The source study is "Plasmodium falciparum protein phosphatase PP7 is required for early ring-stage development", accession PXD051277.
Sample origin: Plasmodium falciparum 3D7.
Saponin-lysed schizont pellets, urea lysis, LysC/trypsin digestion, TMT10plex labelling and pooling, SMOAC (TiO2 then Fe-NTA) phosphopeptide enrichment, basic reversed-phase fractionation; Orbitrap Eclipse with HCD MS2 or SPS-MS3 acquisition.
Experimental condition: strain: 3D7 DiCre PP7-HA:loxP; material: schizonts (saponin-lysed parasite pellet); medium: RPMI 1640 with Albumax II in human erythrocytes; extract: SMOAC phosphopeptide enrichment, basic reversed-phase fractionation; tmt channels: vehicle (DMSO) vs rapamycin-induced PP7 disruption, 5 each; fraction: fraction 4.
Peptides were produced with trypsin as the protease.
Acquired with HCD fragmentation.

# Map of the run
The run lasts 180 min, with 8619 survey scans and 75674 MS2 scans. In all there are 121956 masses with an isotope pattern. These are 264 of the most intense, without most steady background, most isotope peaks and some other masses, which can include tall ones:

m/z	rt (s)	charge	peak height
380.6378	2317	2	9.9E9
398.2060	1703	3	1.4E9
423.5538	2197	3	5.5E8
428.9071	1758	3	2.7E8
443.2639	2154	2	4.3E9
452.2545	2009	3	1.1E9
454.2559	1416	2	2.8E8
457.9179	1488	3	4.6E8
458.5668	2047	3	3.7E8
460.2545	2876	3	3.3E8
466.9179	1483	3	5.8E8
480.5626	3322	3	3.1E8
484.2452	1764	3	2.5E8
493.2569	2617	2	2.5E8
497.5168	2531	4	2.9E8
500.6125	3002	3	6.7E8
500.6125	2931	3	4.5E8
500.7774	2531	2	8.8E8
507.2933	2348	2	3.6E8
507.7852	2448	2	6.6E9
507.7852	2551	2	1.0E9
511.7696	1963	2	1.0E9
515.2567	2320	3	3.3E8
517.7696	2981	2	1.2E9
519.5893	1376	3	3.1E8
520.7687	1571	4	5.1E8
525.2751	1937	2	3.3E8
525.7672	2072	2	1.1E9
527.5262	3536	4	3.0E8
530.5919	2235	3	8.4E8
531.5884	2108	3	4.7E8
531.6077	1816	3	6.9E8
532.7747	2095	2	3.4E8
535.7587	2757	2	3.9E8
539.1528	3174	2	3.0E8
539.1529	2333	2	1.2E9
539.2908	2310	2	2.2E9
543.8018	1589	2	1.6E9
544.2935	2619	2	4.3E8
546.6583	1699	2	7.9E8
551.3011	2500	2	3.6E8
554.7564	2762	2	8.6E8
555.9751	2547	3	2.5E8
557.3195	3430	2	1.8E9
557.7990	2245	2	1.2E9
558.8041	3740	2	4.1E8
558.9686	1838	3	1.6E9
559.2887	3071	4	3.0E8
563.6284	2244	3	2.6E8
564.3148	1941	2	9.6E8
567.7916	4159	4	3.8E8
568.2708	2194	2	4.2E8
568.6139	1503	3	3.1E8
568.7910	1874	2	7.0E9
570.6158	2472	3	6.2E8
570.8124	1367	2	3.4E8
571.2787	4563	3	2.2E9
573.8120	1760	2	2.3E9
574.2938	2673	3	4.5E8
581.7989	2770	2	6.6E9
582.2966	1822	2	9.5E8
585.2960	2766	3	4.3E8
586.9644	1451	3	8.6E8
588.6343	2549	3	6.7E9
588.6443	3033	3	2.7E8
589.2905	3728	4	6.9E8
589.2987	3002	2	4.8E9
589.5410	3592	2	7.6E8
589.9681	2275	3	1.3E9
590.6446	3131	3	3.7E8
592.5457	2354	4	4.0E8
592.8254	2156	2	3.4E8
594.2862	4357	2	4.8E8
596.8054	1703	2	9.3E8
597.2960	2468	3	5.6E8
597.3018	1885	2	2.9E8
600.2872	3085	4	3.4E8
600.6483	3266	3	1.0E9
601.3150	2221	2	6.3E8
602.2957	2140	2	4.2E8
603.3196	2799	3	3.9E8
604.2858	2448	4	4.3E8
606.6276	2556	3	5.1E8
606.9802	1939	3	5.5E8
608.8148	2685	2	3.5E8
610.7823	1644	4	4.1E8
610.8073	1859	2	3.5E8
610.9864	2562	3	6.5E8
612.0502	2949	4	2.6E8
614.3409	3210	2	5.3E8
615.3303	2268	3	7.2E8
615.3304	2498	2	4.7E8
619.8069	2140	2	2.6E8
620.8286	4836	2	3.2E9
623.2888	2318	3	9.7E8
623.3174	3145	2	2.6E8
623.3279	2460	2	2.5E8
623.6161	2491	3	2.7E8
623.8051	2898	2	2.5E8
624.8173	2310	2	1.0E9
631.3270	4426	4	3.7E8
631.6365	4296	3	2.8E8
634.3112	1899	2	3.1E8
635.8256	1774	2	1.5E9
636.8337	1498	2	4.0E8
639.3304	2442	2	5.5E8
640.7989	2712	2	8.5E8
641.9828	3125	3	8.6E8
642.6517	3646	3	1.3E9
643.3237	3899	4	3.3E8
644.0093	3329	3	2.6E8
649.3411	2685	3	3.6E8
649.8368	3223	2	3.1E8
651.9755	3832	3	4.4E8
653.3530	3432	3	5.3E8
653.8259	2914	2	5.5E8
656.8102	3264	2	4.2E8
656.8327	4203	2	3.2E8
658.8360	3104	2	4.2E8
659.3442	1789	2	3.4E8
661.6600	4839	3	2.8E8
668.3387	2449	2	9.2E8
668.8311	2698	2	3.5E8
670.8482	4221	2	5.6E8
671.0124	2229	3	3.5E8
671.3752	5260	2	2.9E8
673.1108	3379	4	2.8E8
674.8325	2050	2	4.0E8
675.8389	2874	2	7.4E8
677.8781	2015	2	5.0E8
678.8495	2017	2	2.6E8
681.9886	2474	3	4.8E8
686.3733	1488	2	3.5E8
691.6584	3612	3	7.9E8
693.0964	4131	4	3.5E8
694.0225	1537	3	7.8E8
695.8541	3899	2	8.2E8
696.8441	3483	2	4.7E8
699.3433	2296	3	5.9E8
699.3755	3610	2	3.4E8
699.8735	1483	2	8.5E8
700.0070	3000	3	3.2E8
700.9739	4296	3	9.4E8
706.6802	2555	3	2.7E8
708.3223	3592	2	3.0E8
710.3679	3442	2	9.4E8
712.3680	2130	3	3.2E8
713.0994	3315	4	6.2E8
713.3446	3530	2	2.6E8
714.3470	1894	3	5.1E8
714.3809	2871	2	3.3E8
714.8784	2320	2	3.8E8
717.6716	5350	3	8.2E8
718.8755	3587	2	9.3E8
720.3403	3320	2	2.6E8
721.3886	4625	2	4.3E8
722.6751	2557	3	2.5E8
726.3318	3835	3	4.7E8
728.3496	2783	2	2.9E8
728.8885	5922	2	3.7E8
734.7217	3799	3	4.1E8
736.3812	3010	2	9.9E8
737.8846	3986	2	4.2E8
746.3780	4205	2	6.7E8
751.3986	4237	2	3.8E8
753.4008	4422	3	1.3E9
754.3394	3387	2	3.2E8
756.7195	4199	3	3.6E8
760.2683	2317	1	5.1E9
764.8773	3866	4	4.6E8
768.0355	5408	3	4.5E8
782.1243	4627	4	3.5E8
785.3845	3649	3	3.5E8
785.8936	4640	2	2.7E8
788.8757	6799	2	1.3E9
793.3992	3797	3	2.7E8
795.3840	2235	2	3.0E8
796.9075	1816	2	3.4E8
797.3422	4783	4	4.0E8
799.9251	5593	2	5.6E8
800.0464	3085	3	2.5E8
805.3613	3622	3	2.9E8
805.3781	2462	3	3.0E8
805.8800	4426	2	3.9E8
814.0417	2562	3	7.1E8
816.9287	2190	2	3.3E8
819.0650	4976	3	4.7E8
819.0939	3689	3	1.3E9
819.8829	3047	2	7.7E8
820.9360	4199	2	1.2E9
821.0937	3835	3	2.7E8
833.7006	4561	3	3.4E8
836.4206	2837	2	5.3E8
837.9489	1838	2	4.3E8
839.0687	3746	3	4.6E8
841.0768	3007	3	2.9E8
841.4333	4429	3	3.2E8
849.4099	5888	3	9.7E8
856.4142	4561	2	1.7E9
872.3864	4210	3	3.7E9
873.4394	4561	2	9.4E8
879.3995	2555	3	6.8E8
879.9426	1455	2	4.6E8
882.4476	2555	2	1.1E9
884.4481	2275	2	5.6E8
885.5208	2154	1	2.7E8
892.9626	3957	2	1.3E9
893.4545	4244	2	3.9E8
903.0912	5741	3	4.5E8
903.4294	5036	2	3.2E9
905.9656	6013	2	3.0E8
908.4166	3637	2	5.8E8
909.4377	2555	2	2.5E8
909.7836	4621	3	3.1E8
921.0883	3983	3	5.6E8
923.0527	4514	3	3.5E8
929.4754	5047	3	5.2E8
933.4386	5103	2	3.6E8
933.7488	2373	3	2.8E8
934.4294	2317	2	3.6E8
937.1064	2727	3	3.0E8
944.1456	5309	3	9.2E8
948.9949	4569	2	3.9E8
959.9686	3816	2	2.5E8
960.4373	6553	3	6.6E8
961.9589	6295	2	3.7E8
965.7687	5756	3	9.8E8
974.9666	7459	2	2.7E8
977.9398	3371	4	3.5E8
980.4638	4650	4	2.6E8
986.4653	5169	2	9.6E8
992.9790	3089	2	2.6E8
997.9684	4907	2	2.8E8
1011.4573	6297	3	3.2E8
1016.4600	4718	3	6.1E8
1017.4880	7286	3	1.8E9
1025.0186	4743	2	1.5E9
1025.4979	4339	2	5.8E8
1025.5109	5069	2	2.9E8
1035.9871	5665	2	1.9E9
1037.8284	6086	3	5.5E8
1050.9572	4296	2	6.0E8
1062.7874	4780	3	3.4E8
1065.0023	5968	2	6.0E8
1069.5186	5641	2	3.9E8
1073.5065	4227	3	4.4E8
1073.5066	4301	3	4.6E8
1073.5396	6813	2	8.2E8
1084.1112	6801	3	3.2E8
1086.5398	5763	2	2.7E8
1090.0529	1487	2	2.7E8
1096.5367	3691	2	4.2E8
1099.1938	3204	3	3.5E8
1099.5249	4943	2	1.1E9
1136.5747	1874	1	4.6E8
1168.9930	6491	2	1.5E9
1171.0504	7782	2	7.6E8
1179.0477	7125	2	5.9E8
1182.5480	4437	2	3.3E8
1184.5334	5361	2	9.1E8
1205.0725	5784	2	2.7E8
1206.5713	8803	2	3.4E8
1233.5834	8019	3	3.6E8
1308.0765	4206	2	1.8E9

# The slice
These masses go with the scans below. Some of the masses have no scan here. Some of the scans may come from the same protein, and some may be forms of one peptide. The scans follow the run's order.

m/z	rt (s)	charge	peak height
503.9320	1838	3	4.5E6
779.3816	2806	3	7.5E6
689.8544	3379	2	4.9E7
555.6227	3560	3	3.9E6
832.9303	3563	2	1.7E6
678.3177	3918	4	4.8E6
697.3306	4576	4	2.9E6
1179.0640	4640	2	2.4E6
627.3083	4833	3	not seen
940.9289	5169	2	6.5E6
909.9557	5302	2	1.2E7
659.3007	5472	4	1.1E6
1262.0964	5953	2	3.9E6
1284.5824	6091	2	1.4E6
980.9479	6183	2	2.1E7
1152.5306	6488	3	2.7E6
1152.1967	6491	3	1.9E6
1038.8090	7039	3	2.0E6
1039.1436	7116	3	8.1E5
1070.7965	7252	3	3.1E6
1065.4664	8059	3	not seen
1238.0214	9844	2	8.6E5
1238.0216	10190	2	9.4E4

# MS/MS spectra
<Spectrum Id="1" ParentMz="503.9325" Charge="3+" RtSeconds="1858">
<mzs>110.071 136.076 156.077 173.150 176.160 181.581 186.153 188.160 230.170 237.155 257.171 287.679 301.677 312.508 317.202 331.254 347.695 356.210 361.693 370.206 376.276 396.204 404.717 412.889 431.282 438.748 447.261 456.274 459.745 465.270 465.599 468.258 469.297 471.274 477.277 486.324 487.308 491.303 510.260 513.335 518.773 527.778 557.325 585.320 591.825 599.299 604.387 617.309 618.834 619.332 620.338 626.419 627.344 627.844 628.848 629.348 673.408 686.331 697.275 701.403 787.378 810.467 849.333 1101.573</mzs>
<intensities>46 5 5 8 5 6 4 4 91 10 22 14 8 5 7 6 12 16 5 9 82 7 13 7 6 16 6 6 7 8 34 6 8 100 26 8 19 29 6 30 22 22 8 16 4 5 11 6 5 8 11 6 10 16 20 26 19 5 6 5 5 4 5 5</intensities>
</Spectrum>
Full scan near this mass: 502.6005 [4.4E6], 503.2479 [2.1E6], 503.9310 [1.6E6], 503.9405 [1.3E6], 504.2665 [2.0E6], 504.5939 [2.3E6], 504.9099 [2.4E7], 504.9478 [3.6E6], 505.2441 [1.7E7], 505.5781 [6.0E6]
Fragment matches:
* 376.28 = y1
* 491.30 = y2
* 604.39 = y3
* 317.20 = b1
* 237.16 = b2++
* 301.68 = b3++
* 370.21 = b4++
* 673.41 = y4-H3PO4
* 810.47 = y5-H3PO4
* 456.27 = b2-NH3
* 585.32 = b3-NH3
* 361.69 = b4-NH3++
* 404.72 = b5-H3PO4++
* 518.77 = b7-H3PO4++
* 471.27 = prec-H3PO4+++
* 110.07 = Imm-H
* 230.17 = cleaved tag
First choice: (+229.16)-SREHS(+79.97)LDK(+229.16)
How sure: confident, 99%
Protein: Allantoicase domain-containing protein (PF3D7_0729100, C0H4Q1)

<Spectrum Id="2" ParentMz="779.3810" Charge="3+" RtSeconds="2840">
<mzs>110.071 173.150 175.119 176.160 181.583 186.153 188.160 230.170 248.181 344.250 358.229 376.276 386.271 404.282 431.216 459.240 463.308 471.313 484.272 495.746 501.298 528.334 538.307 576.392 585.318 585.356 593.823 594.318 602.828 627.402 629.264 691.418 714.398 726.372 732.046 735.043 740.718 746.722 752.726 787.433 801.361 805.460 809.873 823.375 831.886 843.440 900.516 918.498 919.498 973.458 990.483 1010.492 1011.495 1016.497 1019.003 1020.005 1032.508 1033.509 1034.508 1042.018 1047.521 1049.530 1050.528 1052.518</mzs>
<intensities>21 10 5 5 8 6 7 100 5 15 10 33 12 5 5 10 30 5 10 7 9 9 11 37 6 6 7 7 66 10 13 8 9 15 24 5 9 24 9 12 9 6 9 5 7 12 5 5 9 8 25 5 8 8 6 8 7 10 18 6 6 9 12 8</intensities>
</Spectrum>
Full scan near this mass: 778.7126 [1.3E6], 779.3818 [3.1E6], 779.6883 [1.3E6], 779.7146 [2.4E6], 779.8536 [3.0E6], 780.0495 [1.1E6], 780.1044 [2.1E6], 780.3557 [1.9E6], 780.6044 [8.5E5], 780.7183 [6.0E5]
Fragment matches:
* 376.28 = y1
* 463.31 = y2
* 576.39 = y3
* 691.42 = y4
* 805.46 = y5
* 919.50 = y6
* 538.31 = y7++
* 602.83 = y8++
* 386.27 = b1
* 501.30 = b2
* 593.82 = y8-H2O++
* 594.32 = y8-NH3++
* 484.27 = b2-NH3
* 585.32 = b3-NH3
* 1034.51 = b7-H3PO4
* 831.89 = b12-H3PO4++
* 746.72 = prec-H3PO4+++
* 230.17 = cleaved tag
First choice: (+229.16)-RDTFT(+79.97)SDERNNDISK(+229.16)
How sure: possible, 45%
Not ruled out: (+229.16)-RDTFTS(+79.97)DERNNDISK(+229.16), unlikely, 35%; (+229.16)-RDT(+79.97)FTSDERNNDISK(+229.16), unlikely, 15%
Protein: Allantoicase domain-containing protein (PF3D7_0729100, C0H4Q1)

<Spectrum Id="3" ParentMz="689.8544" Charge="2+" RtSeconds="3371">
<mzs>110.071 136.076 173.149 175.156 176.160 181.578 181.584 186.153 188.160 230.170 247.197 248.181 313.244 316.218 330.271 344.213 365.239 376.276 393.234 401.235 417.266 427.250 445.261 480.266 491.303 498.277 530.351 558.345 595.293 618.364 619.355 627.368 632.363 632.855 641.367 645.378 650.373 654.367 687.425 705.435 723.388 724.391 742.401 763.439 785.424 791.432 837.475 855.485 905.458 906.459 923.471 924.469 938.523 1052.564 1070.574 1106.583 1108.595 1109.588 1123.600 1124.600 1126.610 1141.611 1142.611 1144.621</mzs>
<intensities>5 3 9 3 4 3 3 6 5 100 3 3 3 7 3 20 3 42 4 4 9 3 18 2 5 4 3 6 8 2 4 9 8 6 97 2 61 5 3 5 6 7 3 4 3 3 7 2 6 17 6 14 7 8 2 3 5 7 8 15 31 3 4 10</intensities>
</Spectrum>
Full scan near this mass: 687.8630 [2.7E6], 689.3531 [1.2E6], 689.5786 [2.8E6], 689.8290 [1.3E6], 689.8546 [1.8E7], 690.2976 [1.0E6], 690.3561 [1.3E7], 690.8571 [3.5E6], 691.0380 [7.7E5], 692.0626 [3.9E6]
Fragment matches:
* 376.28 = y1
* 491.30 = y2
* 654.37 = y3
* 344.21 = b1
* 445.26 = b2
* 558.35 = b3
* 723.39 = y4-H3PO4
* 427.25 = b2-H2O
* 627.37 = b4-H3PO4
* 905.46 = b6-H3PO4
* 316.22 = a1
* 417.27 = a2
* 530.35 = a3
* 136.08 = Imm-Y
* 230.17 = cleaved tag
First choice: (+229.16)-NTLS(+79.97)YDK(+229.16)
How sure: confident, 99%
Protein: Allantoicase domain-containing protein (PF3D7_0729100, C0H4Q1)

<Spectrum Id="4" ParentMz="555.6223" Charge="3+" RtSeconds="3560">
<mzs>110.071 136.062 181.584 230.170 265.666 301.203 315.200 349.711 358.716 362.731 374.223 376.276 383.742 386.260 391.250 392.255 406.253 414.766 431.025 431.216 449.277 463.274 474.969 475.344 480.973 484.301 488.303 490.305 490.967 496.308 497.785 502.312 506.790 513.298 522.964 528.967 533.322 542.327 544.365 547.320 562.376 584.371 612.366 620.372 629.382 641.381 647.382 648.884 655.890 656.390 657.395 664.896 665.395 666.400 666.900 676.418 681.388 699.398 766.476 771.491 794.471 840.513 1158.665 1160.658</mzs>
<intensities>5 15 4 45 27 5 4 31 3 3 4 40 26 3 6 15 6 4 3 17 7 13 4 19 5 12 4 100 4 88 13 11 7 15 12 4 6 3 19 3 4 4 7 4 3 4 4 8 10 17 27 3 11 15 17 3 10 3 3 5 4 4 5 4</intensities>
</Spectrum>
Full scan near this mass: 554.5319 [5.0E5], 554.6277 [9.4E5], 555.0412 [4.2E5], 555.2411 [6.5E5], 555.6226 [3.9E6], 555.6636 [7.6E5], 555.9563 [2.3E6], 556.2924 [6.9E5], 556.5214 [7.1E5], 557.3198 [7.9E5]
Fragment matches:
* 376.28 = y1
* 475.34 = y2
* 431.22 = y8+++
* 374.22 = b2
* 265.67 = b3++
* 315.20 = b4++
* 544.37 = y3-H3PO4
* 771.49 = y5-H3PO4
* 513.30 = b3-NH3
* 612.37 = b4-NH3
* 349.71 = b5-H3PO4++
* 406.25 = b6-H3PO4++
* 463.27 = b7-H3PO4++
* 522.96 = prec-H3PO4+++
* 230.17 = cleaved tag
First choice: (+229.16)-GSRVS(+79.97)LNS(+79.97)VK(+229.16)
How sure: confident, 99%
Protein: Allantoicase domain-containing protein (PF3D7_0729100, C0H4Q1)

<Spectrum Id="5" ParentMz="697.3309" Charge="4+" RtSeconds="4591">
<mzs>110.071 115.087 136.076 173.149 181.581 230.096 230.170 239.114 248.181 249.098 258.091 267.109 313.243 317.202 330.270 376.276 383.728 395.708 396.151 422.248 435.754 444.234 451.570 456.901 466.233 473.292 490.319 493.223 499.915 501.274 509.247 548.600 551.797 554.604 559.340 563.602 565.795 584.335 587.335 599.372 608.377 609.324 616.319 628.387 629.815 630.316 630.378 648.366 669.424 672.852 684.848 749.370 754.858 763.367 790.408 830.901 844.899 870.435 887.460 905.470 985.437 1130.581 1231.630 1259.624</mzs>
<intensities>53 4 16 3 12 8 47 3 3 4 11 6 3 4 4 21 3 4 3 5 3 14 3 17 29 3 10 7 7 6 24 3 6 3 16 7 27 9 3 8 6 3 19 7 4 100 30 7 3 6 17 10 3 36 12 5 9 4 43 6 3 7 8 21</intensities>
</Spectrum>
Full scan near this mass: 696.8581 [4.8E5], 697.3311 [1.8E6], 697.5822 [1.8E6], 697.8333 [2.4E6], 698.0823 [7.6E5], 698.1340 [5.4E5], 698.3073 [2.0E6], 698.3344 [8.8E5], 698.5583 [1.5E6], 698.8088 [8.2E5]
Fragment matches:
* 376.28 = y1
* 490.32 = y2
* 985.44 = y6
* 493.22 = y6++
* 435.75 = b5++
* 501.27 = b6++
* 1130.58 = b7
* 565.80 = b7++
* 1259.62 = b8
* 630.32 = b8++
* 466.23 = b9+++
* 763.37 = b10++
* 509.25 = b10+++
* 844.90 = b11++
* 563.60 = b11+++
* 473.29 = y2-NH3
* 559.34 = y3-H3PO4
* 630.38 = y4-H3PO4
* 790.41 = y5-H3PO4
* 395.71 = y5-H3PO4++
* 887.46 = y6-H3PO4
* 444.23 = y6-H3PO4++
* 754.86 = b10-NH3++
* 1231.63 = a8
* 230.10 = internal-PC(+57.02)-CO
* 239.11 = internal-EH-CO
* 249.10 = internal-EH-H2O
* 258.09 = internal-PC(+57.02)
* 267.11 = internal-EH
* 396.15 = internal-EEH
* 110.07 = Imm-H
* 136.08 = Imm-Y
* 230.17 = cleaved tag
First choice: (+229.16)-ERIQNMEEHEYIPC(+57.02)AS(+79.97)NK(+229.16)
How sure: confident, 99%
Protein: Allantoicase domain-containing protein (PF3D7_0729100, C0H4Q1)

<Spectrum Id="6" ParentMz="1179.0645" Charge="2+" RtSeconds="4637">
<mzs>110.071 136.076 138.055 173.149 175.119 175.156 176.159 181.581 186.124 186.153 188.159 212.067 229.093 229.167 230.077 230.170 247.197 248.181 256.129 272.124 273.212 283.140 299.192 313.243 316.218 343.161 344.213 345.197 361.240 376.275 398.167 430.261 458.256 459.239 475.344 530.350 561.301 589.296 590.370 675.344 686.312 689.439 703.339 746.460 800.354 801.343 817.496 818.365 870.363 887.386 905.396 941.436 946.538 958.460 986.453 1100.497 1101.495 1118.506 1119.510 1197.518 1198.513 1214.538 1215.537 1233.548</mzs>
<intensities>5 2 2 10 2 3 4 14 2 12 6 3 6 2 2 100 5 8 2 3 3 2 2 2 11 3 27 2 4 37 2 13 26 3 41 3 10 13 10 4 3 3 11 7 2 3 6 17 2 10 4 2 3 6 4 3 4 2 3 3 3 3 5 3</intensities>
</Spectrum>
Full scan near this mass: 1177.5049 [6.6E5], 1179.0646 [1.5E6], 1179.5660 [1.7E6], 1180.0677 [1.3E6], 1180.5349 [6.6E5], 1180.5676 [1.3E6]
Fragment matches:
* 376.28 = y1
* 475.34 = y2
* 590.37 = y3
* 689.44 = y4
* 746.46 = y5
* 817.50 = y6
* 946.54 = y7
* 344.21 = b1
* 458.26 = b2
* 589.30 = b3
* 703.34 = b4
* 818.37 = b5
* 941.44 = y15-H2O++
* 686.31 = b4-NH3
* 800.35 = b5-H2O
* 801.34 = b5-NH3
* 887.39 = b6-H3PO4
* 986.45 = b7-H3PO4
* 1100.50 = b8-H3PO4
* 1214.54 = b9-H3PO4
* 316.22 = a1
* 430.26 = a2
* 561.30 = a3
* 675.34 = a4
* 229.09 = internal-NN
* 230.08 = internal-ND
* 272.12 = internal-GVD
* 343.16 = internal-NVE
* 230.17 = cleaved tag
* 1101.50 = b8-H3PO4 isotope
First choice: (+229.16)-NNMNDS(+79.97)VNNVEAGVDVK(+229.16)
How sure: confident, 99%
Protein: Allantoicase domain-containing protein (PF3D7_0729100, C0H4Q1)

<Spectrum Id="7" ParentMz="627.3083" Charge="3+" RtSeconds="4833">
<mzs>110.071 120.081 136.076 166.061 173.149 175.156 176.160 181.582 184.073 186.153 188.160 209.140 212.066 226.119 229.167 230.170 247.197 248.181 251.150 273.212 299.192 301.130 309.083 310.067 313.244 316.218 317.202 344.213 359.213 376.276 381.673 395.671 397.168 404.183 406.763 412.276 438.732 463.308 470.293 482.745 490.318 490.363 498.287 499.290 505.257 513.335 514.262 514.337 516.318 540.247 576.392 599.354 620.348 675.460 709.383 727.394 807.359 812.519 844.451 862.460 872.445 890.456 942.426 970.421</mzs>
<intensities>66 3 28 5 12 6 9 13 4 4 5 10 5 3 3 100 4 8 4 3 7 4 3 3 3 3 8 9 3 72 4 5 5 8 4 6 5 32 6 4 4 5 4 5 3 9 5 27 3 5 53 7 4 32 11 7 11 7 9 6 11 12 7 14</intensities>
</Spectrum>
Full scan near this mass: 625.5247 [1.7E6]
Fragment matches:
* 376.28 = y1
* 463.31 = y2
* 576.39 = y3
* 675.46 = y4
* 812.52 = y5
* 406.76 = y5++
* 397.17 = b1
* 412.28 = b2-H3PO4
* 807.36 = b5-H3PO4
* 970.42 = b6-H3PO4
* 301.13 = internal-YH
* 110.07 = Imm-H
* 136.08 = Imm-Y
* 230.17 = cleaved tag
First choice: (+229.16)-S(+79.97)IS(+79.97)NNYHVLSK(+229.16)
How sure: probable, 90%
Protein: Allantoicase domain-containing protein (PF3D7_0729100, C0H4Q1)

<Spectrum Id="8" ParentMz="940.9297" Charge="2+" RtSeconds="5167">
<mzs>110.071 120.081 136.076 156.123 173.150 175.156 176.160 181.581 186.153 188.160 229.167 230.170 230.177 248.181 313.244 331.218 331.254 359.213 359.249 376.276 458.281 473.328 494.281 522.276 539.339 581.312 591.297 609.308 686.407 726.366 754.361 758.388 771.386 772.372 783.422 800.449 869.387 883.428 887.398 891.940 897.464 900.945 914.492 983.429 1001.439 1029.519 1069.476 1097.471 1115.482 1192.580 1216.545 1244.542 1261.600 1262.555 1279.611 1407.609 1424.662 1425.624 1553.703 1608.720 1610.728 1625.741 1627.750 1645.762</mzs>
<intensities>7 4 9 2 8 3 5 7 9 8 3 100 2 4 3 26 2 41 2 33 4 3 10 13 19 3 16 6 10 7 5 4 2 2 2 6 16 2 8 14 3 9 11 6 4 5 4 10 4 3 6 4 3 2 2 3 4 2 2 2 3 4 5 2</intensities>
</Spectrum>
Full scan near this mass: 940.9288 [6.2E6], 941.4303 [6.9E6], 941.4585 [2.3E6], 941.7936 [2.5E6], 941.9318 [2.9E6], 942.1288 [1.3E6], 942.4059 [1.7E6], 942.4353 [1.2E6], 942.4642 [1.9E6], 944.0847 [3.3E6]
Fragment matches:
* 376.28 = y1
* 539.34 = y2
* 686.41 = y3
* 800.45 = y4
* 914.49 = y5
* 1029.52 = y6
* 1192.58 = y7
* 359.21 = b1
* 522.28 = b2
* 359.25 = y1-NH3
* 783.42 = y4-NH3
* 897.46 = y5-NH3
* 1261.60 = y8-H3PO4
* 1424.66 = y9-H3PO4
* 591.30 = b3-H3PO4
* 754.36 = b4-H3PO4
* 869.39 = b5-H3PO4
* 983.43 = b6-H3PO4
* 1097.47 = b7-H3PO4
* 1244.54 = b8-H3PO4
* 1407.61 = b9-H3PO4
* 331.22 = a1
* 494.28 = a2
* 891.94 = prec-H3PO4++
* 120.08 = Imm-F
* 136.08 = Imm-Y
* 230.17 = cleaved tag
First choice: (+229.16)-EYS(+79.97)YDNNFYK(+229.16)
How sure: confident, 99%
Protein: Allantoicase domain-containing protein (PF3D7_0729100, C0H4Q1)

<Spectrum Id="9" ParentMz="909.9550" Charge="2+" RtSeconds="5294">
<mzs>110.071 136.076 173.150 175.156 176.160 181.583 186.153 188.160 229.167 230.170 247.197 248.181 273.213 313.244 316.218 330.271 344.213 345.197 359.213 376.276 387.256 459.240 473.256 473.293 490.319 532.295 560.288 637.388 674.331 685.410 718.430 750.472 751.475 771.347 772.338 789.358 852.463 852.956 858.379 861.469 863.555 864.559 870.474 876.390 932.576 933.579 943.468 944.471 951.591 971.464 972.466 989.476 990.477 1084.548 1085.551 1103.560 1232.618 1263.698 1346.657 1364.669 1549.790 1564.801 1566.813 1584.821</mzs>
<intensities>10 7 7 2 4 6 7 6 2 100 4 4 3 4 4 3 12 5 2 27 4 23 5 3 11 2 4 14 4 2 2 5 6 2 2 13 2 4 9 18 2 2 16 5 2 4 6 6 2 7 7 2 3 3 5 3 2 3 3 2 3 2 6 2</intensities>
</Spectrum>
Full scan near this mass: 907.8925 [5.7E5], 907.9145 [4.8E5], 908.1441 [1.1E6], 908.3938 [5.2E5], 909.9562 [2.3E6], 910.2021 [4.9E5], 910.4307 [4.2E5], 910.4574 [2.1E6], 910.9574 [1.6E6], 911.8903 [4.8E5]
Fragment matches:
* 376.28 = y1
* 490.32 = y2
* 637.39 = y3
* 750.47 = y4
* 863.56 = y5
* 344.21 = b1
* 459.24 = b2
* 560.29 = b3
* 674.33 = b4
* 789.36 = b5
* 473.29 = y2-NH3
* 932.58 = y6-H3PO4
* 771.35 = b5-H2O
* 772.34 = b5-NH3
* 858.38 = b6-H3PO4
* 971.46 = b7-H3PO4
* 1084.55 = b8-H3PO4
* 316.22 = a1
* 532.30 = a3
* 230.17 = cleaved tag
* 972.47 = b7-H3PO4 isotope
First choice: (+229.16)-NDTNDS(+79.97)IIFNK(+229.16)
How sure: confident, 99%
Protein: Allantoicase domain-containing protein (PF3D7_0729100, C0H4Q1)

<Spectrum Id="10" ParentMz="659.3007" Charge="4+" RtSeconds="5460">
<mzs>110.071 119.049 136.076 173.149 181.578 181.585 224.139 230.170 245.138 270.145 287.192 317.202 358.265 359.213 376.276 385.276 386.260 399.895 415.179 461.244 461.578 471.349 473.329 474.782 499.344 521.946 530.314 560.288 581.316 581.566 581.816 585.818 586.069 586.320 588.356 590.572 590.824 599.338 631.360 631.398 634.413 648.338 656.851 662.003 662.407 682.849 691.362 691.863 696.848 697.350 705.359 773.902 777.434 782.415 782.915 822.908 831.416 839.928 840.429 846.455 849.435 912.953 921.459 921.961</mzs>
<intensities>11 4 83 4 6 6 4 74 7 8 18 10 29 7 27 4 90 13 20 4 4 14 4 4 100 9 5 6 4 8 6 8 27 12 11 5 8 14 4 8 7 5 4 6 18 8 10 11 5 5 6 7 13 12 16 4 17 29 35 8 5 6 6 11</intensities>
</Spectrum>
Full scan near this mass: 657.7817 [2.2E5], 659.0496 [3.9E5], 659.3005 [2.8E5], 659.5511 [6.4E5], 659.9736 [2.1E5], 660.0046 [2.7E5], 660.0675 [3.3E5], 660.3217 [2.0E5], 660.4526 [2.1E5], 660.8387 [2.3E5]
Fragment matches:
* 376.28 = y1
* 287.19 = b1
* 386.26 = b2
* 499.34 = b3
* 662.41 = b4
* 777.43 = b5
* 474.78 = y5-NH3++
* 599.34 = y7-H3PO4++
* 656.85 = y8-H3PO4++
* 846.46 = b6-H3PO4
* 358.27 = a2
* 471.35 = a3
* 634.41 = a4
* 136.08 = Imm-Y
* 230.17 = cleaved tag
First choice: (+229.16)-GVLYDS(+79.97)LS(+79.97)DS(+79.97)YNYRRK(+229.16)
How sure: probable, 95%
Protein: Allantoicase domain-containing protein (PF3D7_0729100, C0H4Q1)

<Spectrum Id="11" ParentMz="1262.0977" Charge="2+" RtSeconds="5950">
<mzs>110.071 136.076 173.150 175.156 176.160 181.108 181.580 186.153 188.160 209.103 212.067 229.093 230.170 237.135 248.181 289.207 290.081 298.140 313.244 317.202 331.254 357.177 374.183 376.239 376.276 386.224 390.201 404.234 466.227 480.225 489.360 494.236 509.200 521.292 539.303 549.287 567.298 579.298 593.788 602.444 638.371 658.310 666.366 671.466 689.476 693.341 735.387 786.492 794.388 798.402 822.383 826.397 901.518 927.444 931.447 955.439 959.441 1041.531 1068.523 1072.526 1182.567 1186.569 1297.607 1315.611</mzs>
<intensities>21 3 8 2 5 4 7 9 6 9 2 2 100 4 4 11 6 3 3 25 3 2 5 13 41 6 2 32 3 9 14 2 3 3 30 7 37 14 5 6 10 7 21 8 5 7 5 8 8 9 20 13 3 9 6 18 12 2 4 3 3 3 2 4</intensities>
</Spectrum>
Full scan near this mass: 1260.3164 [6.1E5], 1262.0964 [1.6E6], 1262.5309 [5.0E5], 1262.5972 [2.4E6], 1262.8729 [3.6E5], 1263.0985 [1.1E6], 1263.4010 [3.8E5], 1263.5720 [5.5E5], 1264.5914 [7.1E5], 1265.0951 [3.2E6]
Fragment matches:
* 376.28 = y1
* 489.36 = y2
* 602.44 = y3
* 317.20 = b1
* 404.23 = b2
* 567.30 = b3
* 666.37 = b4
* 826.40 = b5
* 955.44 = b6
* 1068.52 = b7
* 1182.57 = b8
* 671.47 = y4-H3PO4
* 786.49 = y5-H3PO4
* 901.52 = y6-H3PO4
* 386.22 = b2-H2O
* 549.29 = b3-H2O
* 289.21 = a1
* 376.24 = a2
* 539.30 = a3
* 638.37 = a4
* 798.40 = a5
* 927.44 = a6
* 229.09 = internal-NN
* 290.08 = internal-C(+57.02)E
* 357.18 = internal-ELN
* 509.20 = internal-DS(+79.97)LL
* 136.08 = Imm-Y
* 230.17 = cleaved tag
First choice: (+229.16)-SSYVC(+57.02)ELNNNNDDS(+79.97)LLK(+229.16)
How sure: confident, 99%
Protein: Allantoicase domain-containing protein (PF3D7_0729100, C0H4Q1)

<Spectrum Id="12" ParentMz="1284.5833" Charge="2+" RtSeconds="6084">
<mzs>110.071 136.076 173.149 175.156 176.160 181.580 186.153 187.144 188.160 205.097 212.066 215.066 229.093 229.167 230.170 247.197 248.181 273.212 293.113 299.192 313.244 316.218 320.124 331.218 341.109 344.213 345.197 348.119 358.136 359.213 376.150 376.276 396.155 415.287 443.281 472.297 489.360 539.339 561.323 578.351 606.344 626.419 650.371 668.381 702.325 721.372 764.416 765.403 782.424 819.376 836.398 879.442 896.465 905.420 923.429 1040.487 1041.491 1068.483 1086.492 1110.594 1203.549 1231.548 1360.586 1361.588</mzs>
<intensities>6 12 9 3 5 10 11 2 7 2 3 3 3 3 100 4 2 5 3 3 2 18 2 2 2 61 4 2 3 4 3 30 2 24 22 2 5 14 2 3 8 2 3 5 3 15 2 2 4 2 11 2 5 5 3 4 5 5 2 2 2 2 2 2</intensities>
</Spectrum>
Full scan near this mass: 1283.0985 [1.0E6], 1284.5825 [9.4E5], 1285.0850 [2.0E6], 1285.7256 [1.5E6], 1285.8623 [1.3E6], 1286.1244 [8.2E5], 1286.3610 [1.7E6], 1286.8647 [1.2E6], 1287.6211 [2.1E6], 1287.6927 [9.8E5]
Fragment matches:
* 376.28 = y1
* 539.34 = y2
* 668.38 = y3
* 782.42 = y4
* 896.47 = y5
* 1110.59 = y7
* 344.21 = b1
* 443.28 = b2
* 606.34 = b3
* 721.37 = b4
* 836.40 = b5
* 650.37 = y3-H2O
* 764.42 = y4-H2O
* 765.40 = y4-NH3
* 879.44 = y5-NH3
* 819.38 = b5-NH3
* 905.42 = b6-H3PO4
* 1068.48 = b7-H3PO4
* 1231.55 = b8-H3PO4
* 1360.59 = b9-H3PO4
* 316.22 = a1
* 415.29 = a2
* 578.35 = a3
* 229.09 = internal-NN
* 293.11 = internal-YE
* 358.14 = internal-NNE
* 136.08 = Imm-Y
* 230.17 = cleaved tag
* 1361.59 = b9-H3PO4 isotope
First choice: (+229.16)-NVYDDS(+79.97)YYETINNEYK(+229.16)
How sure: likely, 70%
Not ruled out: (+229.16)-NVYDDSYY(+79.97)ETINNEYK(+229.16), unlikely, 20%; (+229.16)-NVYDDSYYET(+79.97)INNEYK(+229.16), unlikely, 10%
Protein: Allantoicase domain-containing protein (PF3D7_0729100, C0H4Q1)

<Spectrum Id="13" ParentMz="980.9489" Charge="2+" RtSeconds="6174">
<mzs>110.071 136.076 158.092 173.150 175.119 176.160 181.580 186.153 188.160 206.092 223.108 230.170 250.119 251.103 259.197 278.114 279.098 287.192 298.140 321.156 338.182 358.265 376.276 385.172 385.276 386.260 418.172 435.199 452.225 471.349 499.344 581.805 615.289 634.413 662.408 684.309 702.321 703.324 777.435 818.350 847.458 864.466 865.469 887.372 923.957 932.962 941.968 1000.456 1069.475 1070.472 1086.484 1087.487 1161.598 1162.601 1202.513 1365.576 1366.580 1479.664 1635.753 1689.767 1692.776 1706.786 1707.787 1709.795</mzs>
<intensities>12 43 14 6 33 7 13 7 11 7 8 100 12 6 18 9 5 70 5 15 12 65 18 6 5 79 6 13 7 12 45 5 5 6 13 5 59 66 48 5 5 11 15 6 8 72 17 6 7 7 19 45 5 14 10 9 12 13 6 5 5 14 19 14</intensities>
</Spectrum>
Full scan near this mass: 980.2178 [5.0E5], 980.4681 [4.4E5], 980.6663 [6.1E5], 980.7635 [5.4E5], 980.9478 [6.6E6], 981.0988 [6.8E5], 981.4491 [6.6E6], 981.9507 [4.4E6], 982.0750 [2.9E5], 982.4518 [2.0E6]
Against scan 10, this peptide measures about 673.29 Da lighter. The peaks in common include scan 10's b1, b2, b3, b4 and b5.
Fragment matches:
* 175.12 = y1
* 338.18 = y2
* 452.23 = y3
* 615.29 = y4
* 702.32 = y5
* 287.19 = b1
* 386.26 = b2
* 499.34 = b3
* 662.41 = b4
* 777.44 = b5
* 864.47 = b6
* 158.09 = y1-NH3
* 321.16 = y2-NH3
* 435.20 = y3-NH3
* 684.31 = y5-H2O
* 1086.48 = y9-H3PO4
* 1161.60 = b9-H3PO4
* 259.20 = a1
* 358.27 = a2
* 471.35 = a3
* 634.41 = a4
* 223.11 = internal-SY-CO
* 250.12 = internal-YN-CO
* 251.10 = internal-SY
* 278.11 = internal-YN
* 279.10 = internal-YD
* 136.08 = Imm-Y
* 230.17 = cleaved tag
First choice: (+229.16)-GVLYDSLS(+79.97)DSYNYR
How sure: probable, 90%
Not ruled out: (+229.16)-GVLYDS(+79.97)LSDSYNYR, unlikely, 5%
Protein: Allantoicase domain-containing protein (PF3D7_0729100, C0H4Q1)

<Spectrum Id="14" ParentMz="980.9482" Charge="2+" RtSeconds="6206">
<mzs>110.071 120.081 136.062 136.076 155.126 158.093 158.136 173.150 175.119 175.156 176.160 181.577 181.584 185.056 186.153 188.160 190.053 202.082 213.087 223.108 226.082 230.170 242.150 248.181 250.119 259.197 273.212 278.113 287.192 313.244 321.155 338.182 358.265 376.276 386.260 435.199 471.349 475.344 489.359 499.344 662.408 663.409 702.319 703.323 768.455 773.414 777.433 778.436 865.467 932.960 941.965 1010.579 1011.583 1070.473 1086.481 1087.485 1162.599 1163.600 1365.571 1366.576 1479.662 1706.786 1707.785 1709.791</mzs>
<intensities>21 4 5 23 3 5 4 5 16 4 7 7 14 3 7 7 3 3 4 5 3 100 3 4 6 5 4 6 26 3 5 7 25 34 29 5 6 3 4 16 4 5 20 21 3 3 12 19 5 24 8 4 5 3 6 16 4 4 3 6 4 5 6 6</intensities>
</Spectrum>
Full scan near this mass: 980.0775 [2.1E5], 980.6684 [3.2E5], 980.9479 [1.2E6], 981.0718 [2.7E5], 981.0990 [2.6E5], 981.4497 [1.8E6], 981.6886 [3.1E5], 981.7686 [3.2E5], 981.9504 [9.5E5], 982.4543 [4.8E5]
The same precursor as scan 13. A modification may sit on another residue here, which would move the fragments between the two sites. The peaks in common include scan 13's b1, b2, b3, b4, b5, y1, y2 and y5.
Fragment matches:
* 175.12 = y1
* 338.18 = y2
* 702.32 = y5
* 287.19 = b1
* 386.26 = b2
* 499.34 = b3
* 662.41 = b4
* 777.43 = b5
* 158.09 = y1-NH3
* 321.16 = y2-NH3
* 435.20 = y3-NH3
* 1086.48 = y9-H3PO4
* 259.20 = a1
* 358.27 = a2
* 471.35 = a3
* 136.08 = Imm-Y
* 230.17 = cleaved tag
First choice: (+229.16)-GVLYDS(+79.97)LSDSYNYR
How sure: possible, 60%
Not ruled out: (+229.16)-GVLYDSLS(+79.97)DSYNYR, unlikely, 35%
Protein: Allantoicase domain-containing protein (PF3D7_0729100, C0H4Q1)

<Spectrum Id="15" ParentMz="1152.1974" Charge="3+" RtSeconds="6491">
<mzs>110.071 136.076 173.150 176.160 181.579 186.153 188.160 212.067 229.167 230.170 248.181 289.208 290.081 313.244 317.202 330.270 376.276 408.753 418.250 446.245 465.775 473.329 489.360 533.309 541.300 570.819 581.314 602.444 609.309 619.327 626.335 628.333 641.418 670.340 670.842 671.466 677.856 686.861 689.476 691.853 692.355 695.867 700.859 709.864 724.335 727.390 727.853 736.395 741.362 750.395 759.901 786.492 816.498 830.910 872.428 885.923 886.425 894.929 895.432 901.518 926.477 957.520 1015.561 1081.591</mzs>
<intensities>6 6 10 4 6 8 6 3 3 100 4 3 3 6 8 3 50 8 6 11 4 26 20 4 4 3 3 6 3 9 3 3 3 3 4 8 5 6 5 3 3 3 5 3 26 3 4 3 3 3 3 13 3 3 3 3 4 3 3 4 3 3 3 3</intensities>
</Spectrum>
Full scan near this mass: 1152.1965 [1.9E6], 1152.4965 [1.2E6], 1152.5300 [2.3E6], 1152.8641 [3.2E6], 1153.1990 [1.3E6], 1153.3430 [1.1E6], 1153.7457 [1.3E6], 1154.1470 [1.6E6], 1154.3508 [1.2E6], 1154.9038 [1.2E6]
Relative to scan 11, the neutral mass is about 931.39 Da heavier. Recurring here: that scan's b1, y1, y2 and y3.
Fragment matches:
* 376.28 = y1
* 489.36 = y2
* 602.44 = y3
* 317.20 = b1
* 446.25 = b2
* 609.31 = b3
* 724.34 = b4
* 1081.59 = b5
* 541.30 = b5++
* 671.47 = y4-H3PO4
* 786.49 = y5-H3PO4
* 901.52 = y6-H3PO4
* 1015.56 = y7-H3PO4
* 619.33 = b7-H3PO4++
* 700.86 = b8-H3PO4++
* 750.40 = b9-H3PO4++
* 894.93 = b11-H3PO4++
* 289.21 = a1
* 418.25 = a2
* 581.31 = a3
* 290.08 = internal-C(+57.02)E
* 136.08 = Imm-Y
* 230.17 = cleaved tag
* 895.43 = b11-H3PO4++ isotope
First choice: (+229.16)-SEYDK(+229.16)SS(+79.97)YVC(+57.02)ELNNNNDDS(+79.97)LLK(+229.16)
How sure: possible, 60%
Not ruled out: (+229.16)-SEYDK(+229.16)S(+79.97)SYVC(+57.02)ELNNNNDDS(+79.97)LLK(+229.16), unlikely, 35%
Protein: Allantoicase domain-containing protein (PF3D7_0729100, C0H4Q1)

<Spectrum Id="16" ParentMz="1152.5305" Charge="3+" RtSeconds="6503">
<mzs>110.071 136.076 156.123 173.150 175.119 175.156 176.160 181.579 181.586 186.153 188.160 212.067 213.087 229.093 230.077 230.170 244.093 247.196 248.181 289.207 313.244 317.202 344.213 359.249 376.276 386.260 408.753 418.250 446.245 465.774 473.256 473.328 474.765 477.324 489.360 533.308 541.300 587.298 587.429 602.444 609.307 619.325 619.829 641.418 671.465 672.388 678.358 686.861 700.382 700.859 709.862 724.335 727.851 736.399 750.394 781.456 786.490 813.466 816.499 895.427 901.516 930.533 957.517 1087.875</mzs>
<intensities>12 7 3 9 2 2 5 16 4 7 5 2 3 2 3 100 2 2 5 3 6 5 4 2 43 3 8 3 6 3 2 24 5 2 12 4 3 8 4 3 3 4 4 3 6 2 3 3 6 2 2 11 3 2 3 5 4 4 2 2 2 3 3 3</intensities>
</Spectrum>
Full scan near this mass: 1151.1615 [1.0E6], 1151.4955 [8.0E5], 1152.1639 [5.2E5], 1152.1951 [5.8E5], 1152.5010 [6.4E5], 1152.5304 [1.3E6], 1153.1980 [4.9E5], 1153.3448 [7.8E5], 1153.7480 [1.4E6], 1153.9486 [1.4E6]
Fragment matches:
* 376.28 = y1
* 489.36 = y2
* 602.44 = y3
* 317.20 = b1
* 446.25 = b2
* 609.31 = b3
* 724.34 = b4
* 541.30 = b5++
* 359.25 = y1-NH3
* 671.47 = y4-H3PO4
* 786.49 = y5-H3PO4
* 901.52 = y6-H3PO4
* 619.33 = b7-H3PO4++
* 700.86 = b8-H3PO4++
* 750.39 = b9-H3PO4++
* 289.21 = a1
* 418.25 = a2
* 136.08 = Imm-Y
* 230.17 = cleaved tag
* 619.83 = b7-H3PO4++ isotope
First choice: (+229.16)-SEYDK(+229.16)SS(+79.97)YVC(+57.02)ELNNNNDDS(+79.97)LLK(+229.16) selected as M+1
How sure: possible, 50%
Not ruled out: (+229.16)-SEYDK(+229.16)S(+79.97)SYVC(+57.02)ELNNNNDDS(+79.97)LLK(+229.16) selected as M+1, possible, 40%
Protein: Allantoicase domain-containing protein (PF3D7_0729100, C0H4Q1)

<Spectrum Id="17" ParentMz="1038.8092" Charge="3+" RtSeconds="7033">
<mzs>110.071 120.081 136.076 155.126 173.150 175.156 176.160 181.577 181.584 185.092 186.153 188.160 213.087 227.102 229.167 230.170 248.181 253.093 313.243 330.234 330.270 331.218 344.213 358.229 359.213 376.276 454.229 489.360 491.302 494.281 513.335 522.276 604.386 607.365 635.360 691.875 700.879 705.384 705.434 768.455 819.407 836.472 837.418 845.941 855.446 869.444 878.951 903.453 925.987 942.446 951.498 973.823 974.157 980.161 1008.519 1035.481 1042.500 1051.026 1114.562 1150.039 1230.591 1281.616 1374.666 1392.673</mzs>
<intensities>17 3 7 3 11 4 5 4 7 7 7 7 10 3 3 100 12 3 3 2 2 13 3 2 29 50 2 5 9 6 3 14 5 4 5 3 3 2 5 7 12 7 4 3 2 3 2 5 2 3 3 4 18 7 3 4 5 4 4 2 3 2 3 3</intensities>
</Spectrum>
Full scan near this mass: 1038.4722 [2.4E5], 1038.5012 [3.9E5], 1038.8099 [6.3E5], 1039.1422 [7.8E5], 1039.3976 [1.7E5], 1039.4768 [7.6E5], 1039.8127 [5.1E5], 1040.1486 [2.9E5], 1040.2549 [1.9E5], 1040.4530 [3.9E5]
Fragment matches:
* 376.28 = y1
* 491.30 = y2
* 604.39 = y3
* 705.43 = y4
* 836.47 = y5
* 951.50 = y6
* 1114.56 = y7
* 359.21 = b1
* 522.28 = b2
* 635.36 = b3
* 837.42 = b5
* 344.21 = y4-H2O++
* 819.41 = b5-H2O
* 1035.48 = b7-H3PO4
* 331.22 = a1
* 494.28 = a2
* 607.37 = a3
* 136.08 = Imm-Y
* 230.17 = cleaved tag
First choice: (+229.16)-EYLSDS(+79.97)ELS(+79.97)K(+229.16)DDYDMTIDK(+229.16)
How sure: likely, 80%
Not ruled out: (+229.16)-EYLS(+79.97)DSELS(+79.97)K(+229.16)DDYDMTIDK(+229.16), unlikely, 10%
Protein: Allantoicase domain-containing protein (PF3D7_0729100, C0H4Q1)

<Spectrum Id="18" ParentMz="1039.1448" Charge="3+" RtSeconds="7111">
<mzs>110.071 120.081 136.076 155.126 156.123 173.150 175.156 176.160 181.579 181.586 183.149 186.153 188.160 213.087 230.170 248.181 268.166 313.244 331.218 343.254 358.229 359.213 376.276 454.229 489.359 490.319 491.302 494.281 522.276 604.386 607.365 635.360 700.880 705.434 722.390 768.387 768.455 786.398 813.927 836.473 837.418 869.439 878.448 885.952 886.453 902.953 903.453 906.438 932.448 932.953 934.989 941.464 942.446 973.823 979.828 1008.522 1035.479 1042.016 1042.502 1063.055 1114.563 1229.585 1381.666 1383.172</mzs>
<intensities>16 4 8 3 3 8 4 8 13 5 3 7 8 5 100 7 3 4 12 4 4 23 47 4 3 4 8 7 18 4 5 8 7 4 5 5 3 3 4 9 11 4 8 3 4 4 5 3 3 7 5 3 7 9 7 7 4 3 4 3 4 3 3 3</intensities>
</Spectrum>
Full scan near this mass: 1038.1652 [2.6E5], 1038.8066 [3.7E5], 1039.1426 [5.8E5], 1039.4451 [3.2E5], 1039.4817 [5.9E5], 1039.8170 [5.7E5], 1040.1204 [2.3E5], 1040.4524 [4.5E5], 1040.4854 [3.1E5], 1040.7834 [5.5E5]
Fragment matches:
* 376.28 = y1
* 491.30 = y2
* 604.39 = y3
* 705.43 = y4
* 836.47 = y5
* 1114.56 = y7
* 1229.59 = y8
* 359.21 = b1
* 522.28 = b2
* 635.36 = b3
* 722.39 = b4
* 837.42 = b5
* 885.95 = y11-H3PO4++
* 906.44 = b6-H3PO4
* 1035.48 = b7-H3PO4
* 331.22 = a1
* 494.28 = a2
* 607.37 = a3
* 136.08 = Imm-Y
* 230.17 = cleaved tag
* 886.45 = y11-H3PO4++ isotope
First choice: (+229.16)-EYLSDS(+79.97)ELS(+79.97)K(+229.16)DDYDMTIDK(+229.16) selected as M+1
How sure: confident, 99%
Protein: Allantoicase domain-containing protein (PF3D7_0729100, C0H4Q1)

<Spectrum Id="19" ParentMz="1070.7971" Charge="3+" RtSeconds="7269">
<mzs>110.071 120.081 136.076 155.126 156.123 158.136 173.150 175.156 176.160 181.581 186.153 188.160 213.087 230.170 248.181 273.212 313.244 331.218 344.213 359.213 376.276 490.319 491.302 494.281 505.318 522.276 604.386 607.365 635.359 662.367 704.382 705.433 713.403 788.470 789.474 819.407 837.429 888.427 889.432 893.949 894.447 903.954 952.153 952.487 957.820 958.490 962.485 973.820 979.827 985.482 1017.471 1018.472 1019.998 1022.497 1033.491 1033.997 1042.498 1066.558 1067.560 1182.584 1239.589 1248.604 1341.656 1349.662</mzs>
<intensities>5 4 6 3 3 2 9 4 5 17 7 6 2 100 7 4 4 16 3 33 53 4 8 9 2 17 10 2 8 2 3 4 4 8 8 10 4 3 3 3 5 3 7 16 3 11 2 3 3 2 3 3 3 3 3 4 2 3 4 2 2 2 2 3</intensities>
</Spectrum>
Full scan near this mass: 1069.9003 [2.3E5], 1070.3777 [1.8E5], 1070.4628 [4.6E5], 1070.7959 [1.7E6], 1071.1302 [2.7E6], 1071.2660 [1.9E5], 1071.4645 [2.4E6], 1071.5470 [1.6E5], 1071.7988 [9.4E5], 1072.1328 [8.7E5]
Fragment matches:
* 376.28 = y1
* 491.30 = y2
* 604.39 = y3
* 705.43 = y4
* 359.21 = b1
* 522.28 = b2
* 635.36 = b3
* 344.21 = y4-H2O++
* 788.47 = y5-CH4SO
* 1066.56 = y7-CH4SO
* 893.95 = y11-H3PO4++
* 704.38 = b4-H3PO4
* 819.41 = b5-H3PO4
* 331.22 = a1
* 494.28 = a2
* 607.37 = a3
* 136.08 = Imm-Y
* 230.17 = cleaved tag
* 894.45 = y11-H3PO4++ isotope
First choice: (+229.16)-EYLS(+79.97)DS(+79.97)ELS(+79.97)K(+229.16)DDYDM(+15.99)TIDK(+229.16)
How sure: possible, 60%
Not ruled out: (+229.16)-EYLSDS(+79.97)ELS(+79.97)K(+229.16)DDY(+79.97)DM(+15.99)TIDK(+229.16), unlikely, 15%; (+229.16)-EYLS(+79.97)DS(+79.97)ELSK(+229.16)DDY(+79.97)DM(+15.99)TIDK(+229.16), unlikely, 5%
Protein: Allantoicase domain-containing protein (PF3D7_0729100, C0H4Q1)

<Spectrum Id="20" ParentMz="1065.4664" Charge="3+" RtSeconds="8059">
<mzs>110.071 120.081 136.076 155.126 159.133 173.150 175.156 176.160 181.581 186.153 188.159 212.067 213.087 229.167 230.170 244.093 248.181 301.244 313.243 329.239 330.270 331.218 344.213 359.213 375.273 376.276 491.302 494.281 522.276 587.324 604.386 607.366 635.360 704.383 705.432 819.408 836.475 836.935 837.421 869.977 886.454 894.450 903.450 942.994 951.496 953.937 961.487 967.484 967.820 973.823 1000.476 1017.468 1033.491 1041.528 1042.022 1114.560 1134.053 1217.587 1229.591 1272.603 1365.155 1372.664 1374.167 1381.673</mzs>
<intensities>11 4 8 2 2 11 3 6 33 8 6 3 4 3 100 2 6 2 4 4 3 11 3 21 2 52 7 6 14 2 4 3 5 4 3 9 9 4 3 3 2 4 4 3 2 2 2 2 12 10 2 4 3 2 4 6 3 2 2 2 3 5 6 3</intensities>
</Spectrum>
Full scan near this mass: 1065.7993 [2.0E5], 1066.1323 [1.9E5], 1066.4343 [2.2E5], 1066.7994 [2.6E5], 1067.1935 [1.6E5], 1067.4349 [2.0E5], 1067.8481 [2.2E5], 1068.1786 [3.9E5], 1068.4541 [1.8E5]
Fragment matches:
* 376.28 = y1
* 491.30 = y2
* 604.39 = y3
* 705.43 = y4
* 836.48 = y5
* 951.50 = y6
* 1114.56 = y7
* 1229.59 = y8
* 359.21 = b1
* 522.28 = b2
* 635.36 = b3
* 344.21 = y4-H2O++
* 704.38 = b4-H3PO4
* 819.41 = b5-H3PO4
* 331.22 = a1
* 494.28 = a2
* 607.37 = a3
* 136.08 = Imm-Y
* 230.17 = cleaved tag
First choice: (+229.16)-EYLS(+79.97)DS(+79.97)ELS(+79.97)K(+229.16)DDYDMTIDK(+229.16)
How sure: likely, 70%
Protein: Allantoicase domain-containing protein (PF3D7_0729100, C0H4Q1), if the peptide is right

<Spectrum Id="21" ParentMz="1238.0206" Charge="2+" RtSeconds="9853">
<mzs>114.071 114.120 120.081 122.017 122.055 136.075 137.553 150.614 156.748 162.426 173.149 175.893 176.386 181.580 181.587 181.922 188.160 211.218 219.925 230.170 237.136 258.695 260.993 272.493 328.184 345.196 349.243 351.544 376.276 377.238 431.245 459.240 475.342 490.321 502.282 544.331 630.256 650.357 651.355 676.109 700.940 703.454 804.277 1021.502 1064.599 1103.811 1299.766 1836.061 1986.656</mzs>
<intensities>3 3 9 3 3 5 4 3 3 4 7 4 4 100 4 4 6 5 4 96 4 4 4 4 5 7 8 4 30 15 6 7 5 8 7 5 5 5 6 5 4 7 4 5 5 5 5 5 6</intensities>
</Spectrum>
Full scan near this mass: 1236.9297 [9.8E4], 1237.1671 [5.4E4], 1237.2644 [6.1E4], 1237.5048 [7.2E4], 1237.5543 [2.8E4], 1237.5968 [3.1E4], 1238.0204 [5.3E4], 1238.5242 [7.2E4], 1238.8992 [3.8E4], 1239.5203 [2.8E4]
Fragment matches:
* 376.28 = y1
* 475.34 = y2
* 703.45 = y4
* 377.24 = b1
* 490.32 = b2
* 650.36 = b3
* 349.24 = a1
* 328.18 = internal-DIV
* 120.08 = Imm-F
* 136.08 = Imm-Y
* 230.17 = cleaved tag
First choice: (+229.16)-FLC(+57.02)S(+79.97)S(+79.97)NDT(+79.97)YNTDIVK(+229.16)
How sure: unlikely, 15%
Not ruled out: (+229.16)-FLC(+57.02)S(+79.97)SNDT(+79.97)YNT(+79.97)DIVK(+229.16), unlikely, 10%; (+229.16)-FLC(+57.02)S(+79.97)SNDTY(+79.97)NT(+79.97)DIVK(+229.16), unlikely, 10%; (+229.16)-FLC(+57.02)S(+79.97)S(+79.97)NDTYNT(+79.97)DIVK(+229.16), unlikely, 10%
Protein: Allantoicase domain-containing protein (PF3D7_0729100, C0H4Q1), if the peptide is right

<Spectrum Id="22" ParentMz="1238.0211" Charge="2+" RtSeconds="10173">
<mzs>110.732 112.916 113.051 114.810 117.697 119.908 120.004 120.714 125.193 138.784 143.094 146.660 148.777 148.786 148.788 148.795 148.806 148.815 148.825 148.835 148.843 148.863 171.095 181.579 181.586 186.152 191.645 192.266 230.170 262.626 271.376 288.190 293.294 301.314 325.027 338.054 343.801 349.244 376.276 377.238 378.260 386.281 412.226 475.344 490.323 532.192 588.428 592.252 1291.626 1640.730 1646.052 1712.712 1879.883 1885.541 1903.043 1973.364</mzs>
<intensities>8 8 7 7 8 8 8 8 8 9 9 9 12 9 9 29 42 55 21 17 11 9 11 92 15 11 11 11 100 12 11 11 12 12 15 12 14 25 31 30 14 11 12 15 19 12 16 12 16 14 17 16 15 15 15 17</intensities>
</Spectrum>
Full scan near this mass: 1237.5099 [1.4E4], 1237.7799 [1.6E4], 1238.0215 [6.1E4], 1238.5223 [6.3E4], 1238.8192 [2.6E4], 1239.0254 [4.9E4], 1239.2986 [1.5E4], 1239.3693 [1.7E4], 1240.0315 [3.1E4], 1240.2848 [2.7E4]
Fragment matches:
* 376.28 = y1
* 475.34 = y2
* 588.43 = y3
* 377.24 = b1
* 490.32 = b2
* 349.24 = a1
* 230.17 = cleaved tag
First choice: (+229.16)-FLC(+57.02)S(+79.97)S(+79.97)NDT(+79.97)YNTDIVK(+229.16)
How sure: unlikely, 20%
Not ruled out: (+229.16)-FLC(+57.02)S(+79.97)SNDT(+79.97)YNT(+79.97)DIVK(+229.16), unlikely, 10%; (+229.16)-FLC(+57.02)S(+79.97)SNDT(+79.97)Y(+79.97)NTDIVK(+229.16), unlikely, 5%; (+229.16)-FLC(+57.02)S(+79.97)S(+79.97)NDTYNT(+79.97)DIVK(+229.16), unlikely, 5%
Protein: Allantoicase domain-containing protein (PF3D7_0729100, C0H4Q1), if the peptide is right

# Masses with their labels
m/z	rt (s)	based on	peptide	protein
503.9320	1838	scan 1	(+229.16)-SREHS(+79.97)LDK(+229.16)	Allantoicase domain-containing protein (C0H4Q1)
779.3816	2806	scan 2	(+229.16)-RDTFT(+79.97)SDERNNDISK(+229.16) (site uncertain)	Allantoicase domain-containing protein (C0H4Q1)
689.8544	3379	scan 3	(+229.16)-NTLS(+79.97)YDK(+229.16)	Allantoicase domain-containing protein (C0H4Q1)
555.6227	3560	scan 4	(+229.16)-GSRVS(+79.97)LNS(+79.97)VK(+229.16)	Allantoicase domain-containing protein (C0H4Q1)
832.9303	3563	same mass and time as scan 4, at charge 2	(+229.16)-GSRVS(+79.97)LNS(+79.97)VK(+229.16)	Allantoicase domain-containing protein (C0H4Q1)
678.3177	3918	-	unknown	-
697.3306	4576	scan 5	(+229.16)-ERIQNMEEHEYIPC(+57.02)AS(+79.97)NK(+229.16)	Allantoicase domain-containing protein (C0H4Q1)
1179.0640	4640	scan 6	(+229.16)-NNMNDS(+79.97)VNNVEAGVDVK(+229.16)	Allantoicase domain-containing protein (C0H4Q1)
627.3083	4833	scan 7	(+229.16)-S(+79.97)IS(+79.97)NNYHVLSK(+229.16)	Allantoicase domain-containing protein (C0H4Q1)
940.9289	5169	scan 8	(+229.16)-EYS(+79.97)YDNNFYK(+229.16)	Allantoicase domain-containing protein (C0H4Q1)
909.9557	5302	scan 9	(+229.16)-NDTNDS(+79.97)IIFNK(+229.16)	Allantoicase domain-containing protein (C0H4Q1)
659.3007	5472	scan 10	(+229.16)-GVLYDS(+79.97)LS(+79.97)DS(+79.97)YNYRRK(+229.16)	Allantoicase domain-containing protein (C0H4Q1)
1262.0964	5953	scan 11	(+229.16)-SSYVC(+57.02)ELNNNNDDS(+79.97)LLK(+229.16)	Allantoicase domain-containing protein (C0H4Q1)
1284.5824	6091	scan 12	(+229.16)-NVYDDS(+79.97)YYETINNEYK(+229.16) (site uncertain)	Allantoicase domain-containing protein (C0H4Q1)
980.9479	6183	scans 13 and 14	(+229.16)-GVLYDSLS(+79.97)DSYNYR (site uncertain)	Allantoicase domain-containing protein (C0H4Q1)
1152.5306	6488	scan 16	(+229.16)-SEYDK(+229.16)SS(+79.97)YVC(+57.02)ELNNNNDDS(+79.97)LLK(+229.16) selected as M+1 (site uncertain)	Allantoicase domain-containing protein (C0H4Q1)
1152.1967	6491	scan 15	(+229.16)-SEYDK(+229.16)SS(+79.97)YVC(+57.02)ELNNNNDDS(+79.97)LLK(+229.16) (site uncertain)	Allantoicase domain-containing protein (C0H4Q1)
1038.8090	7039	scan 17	(+229.16)-EYLSDS(+79.97)ELS(+79.97)K(+229.16)DDYDMTIDK(+229.16) (site uncertain)	Allantoicase domain-containing protein (C0H4Q1)
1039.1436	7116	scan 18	(+229.16)-EYLSDS(+79.97)ELS(+79.97)K(+229.16)DDYDMTIDK(+229.16) selected as M+1	Allantoicase domain-containing protein (C0H4Q1)
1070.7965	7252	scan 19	(+229.16)-EYLS(+79.97)DS(+79.97)ELS(+79.97)K(+229.16)DDYDM(+15.99)TIDK(+229.16) (site uncertain)	Allantoicase domain-containing protein (C0H4Q1)
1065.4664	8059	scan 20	(+229.16)-EYLS(+79.97)DS(+79.97)ELS(+79.97)K(+229.16)DDYDMTIDK(+229.16) (uncertain)	Allantoicase domain-containing protein (C0H4Q1), if the peptide is right
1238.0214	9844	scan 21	(+229.16)-FLC(+57.02)S(+79.97)S(+79.97)NDT(+79.97)YNTDIVK(+229.16) (only a guess)	Allantoicase domain-containing protein (C0H4Q1), if the peptide is right
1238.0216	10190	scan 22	(+229.16)-FLC(+57.02)S(+79.97)S(+79.97)NDT(+79.97)YNTDIVK(+229.16) (only a guess)	Allantoicase domain-containing protein (C0H4Q1), if the peptide is right

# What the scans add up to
- Scans 1, 2, 3, 4, 5, 6, 7, 8, 9, 10, 11, 12, 13, 14, 15, 16, 17, 18 and 19: 15 peptides of Allantoicase domain-containing protein (PF3D7_0729100, C0H4Q1). These scans cover residues 47-54, 152-166, 484-493, 505-523, 739-745, 866-881, 945-961, 1058-1108, 1188-1197, 1574-1589 and 2069-2079 of its 2580 residues. Scans 20, 21 and 22 may belong here too.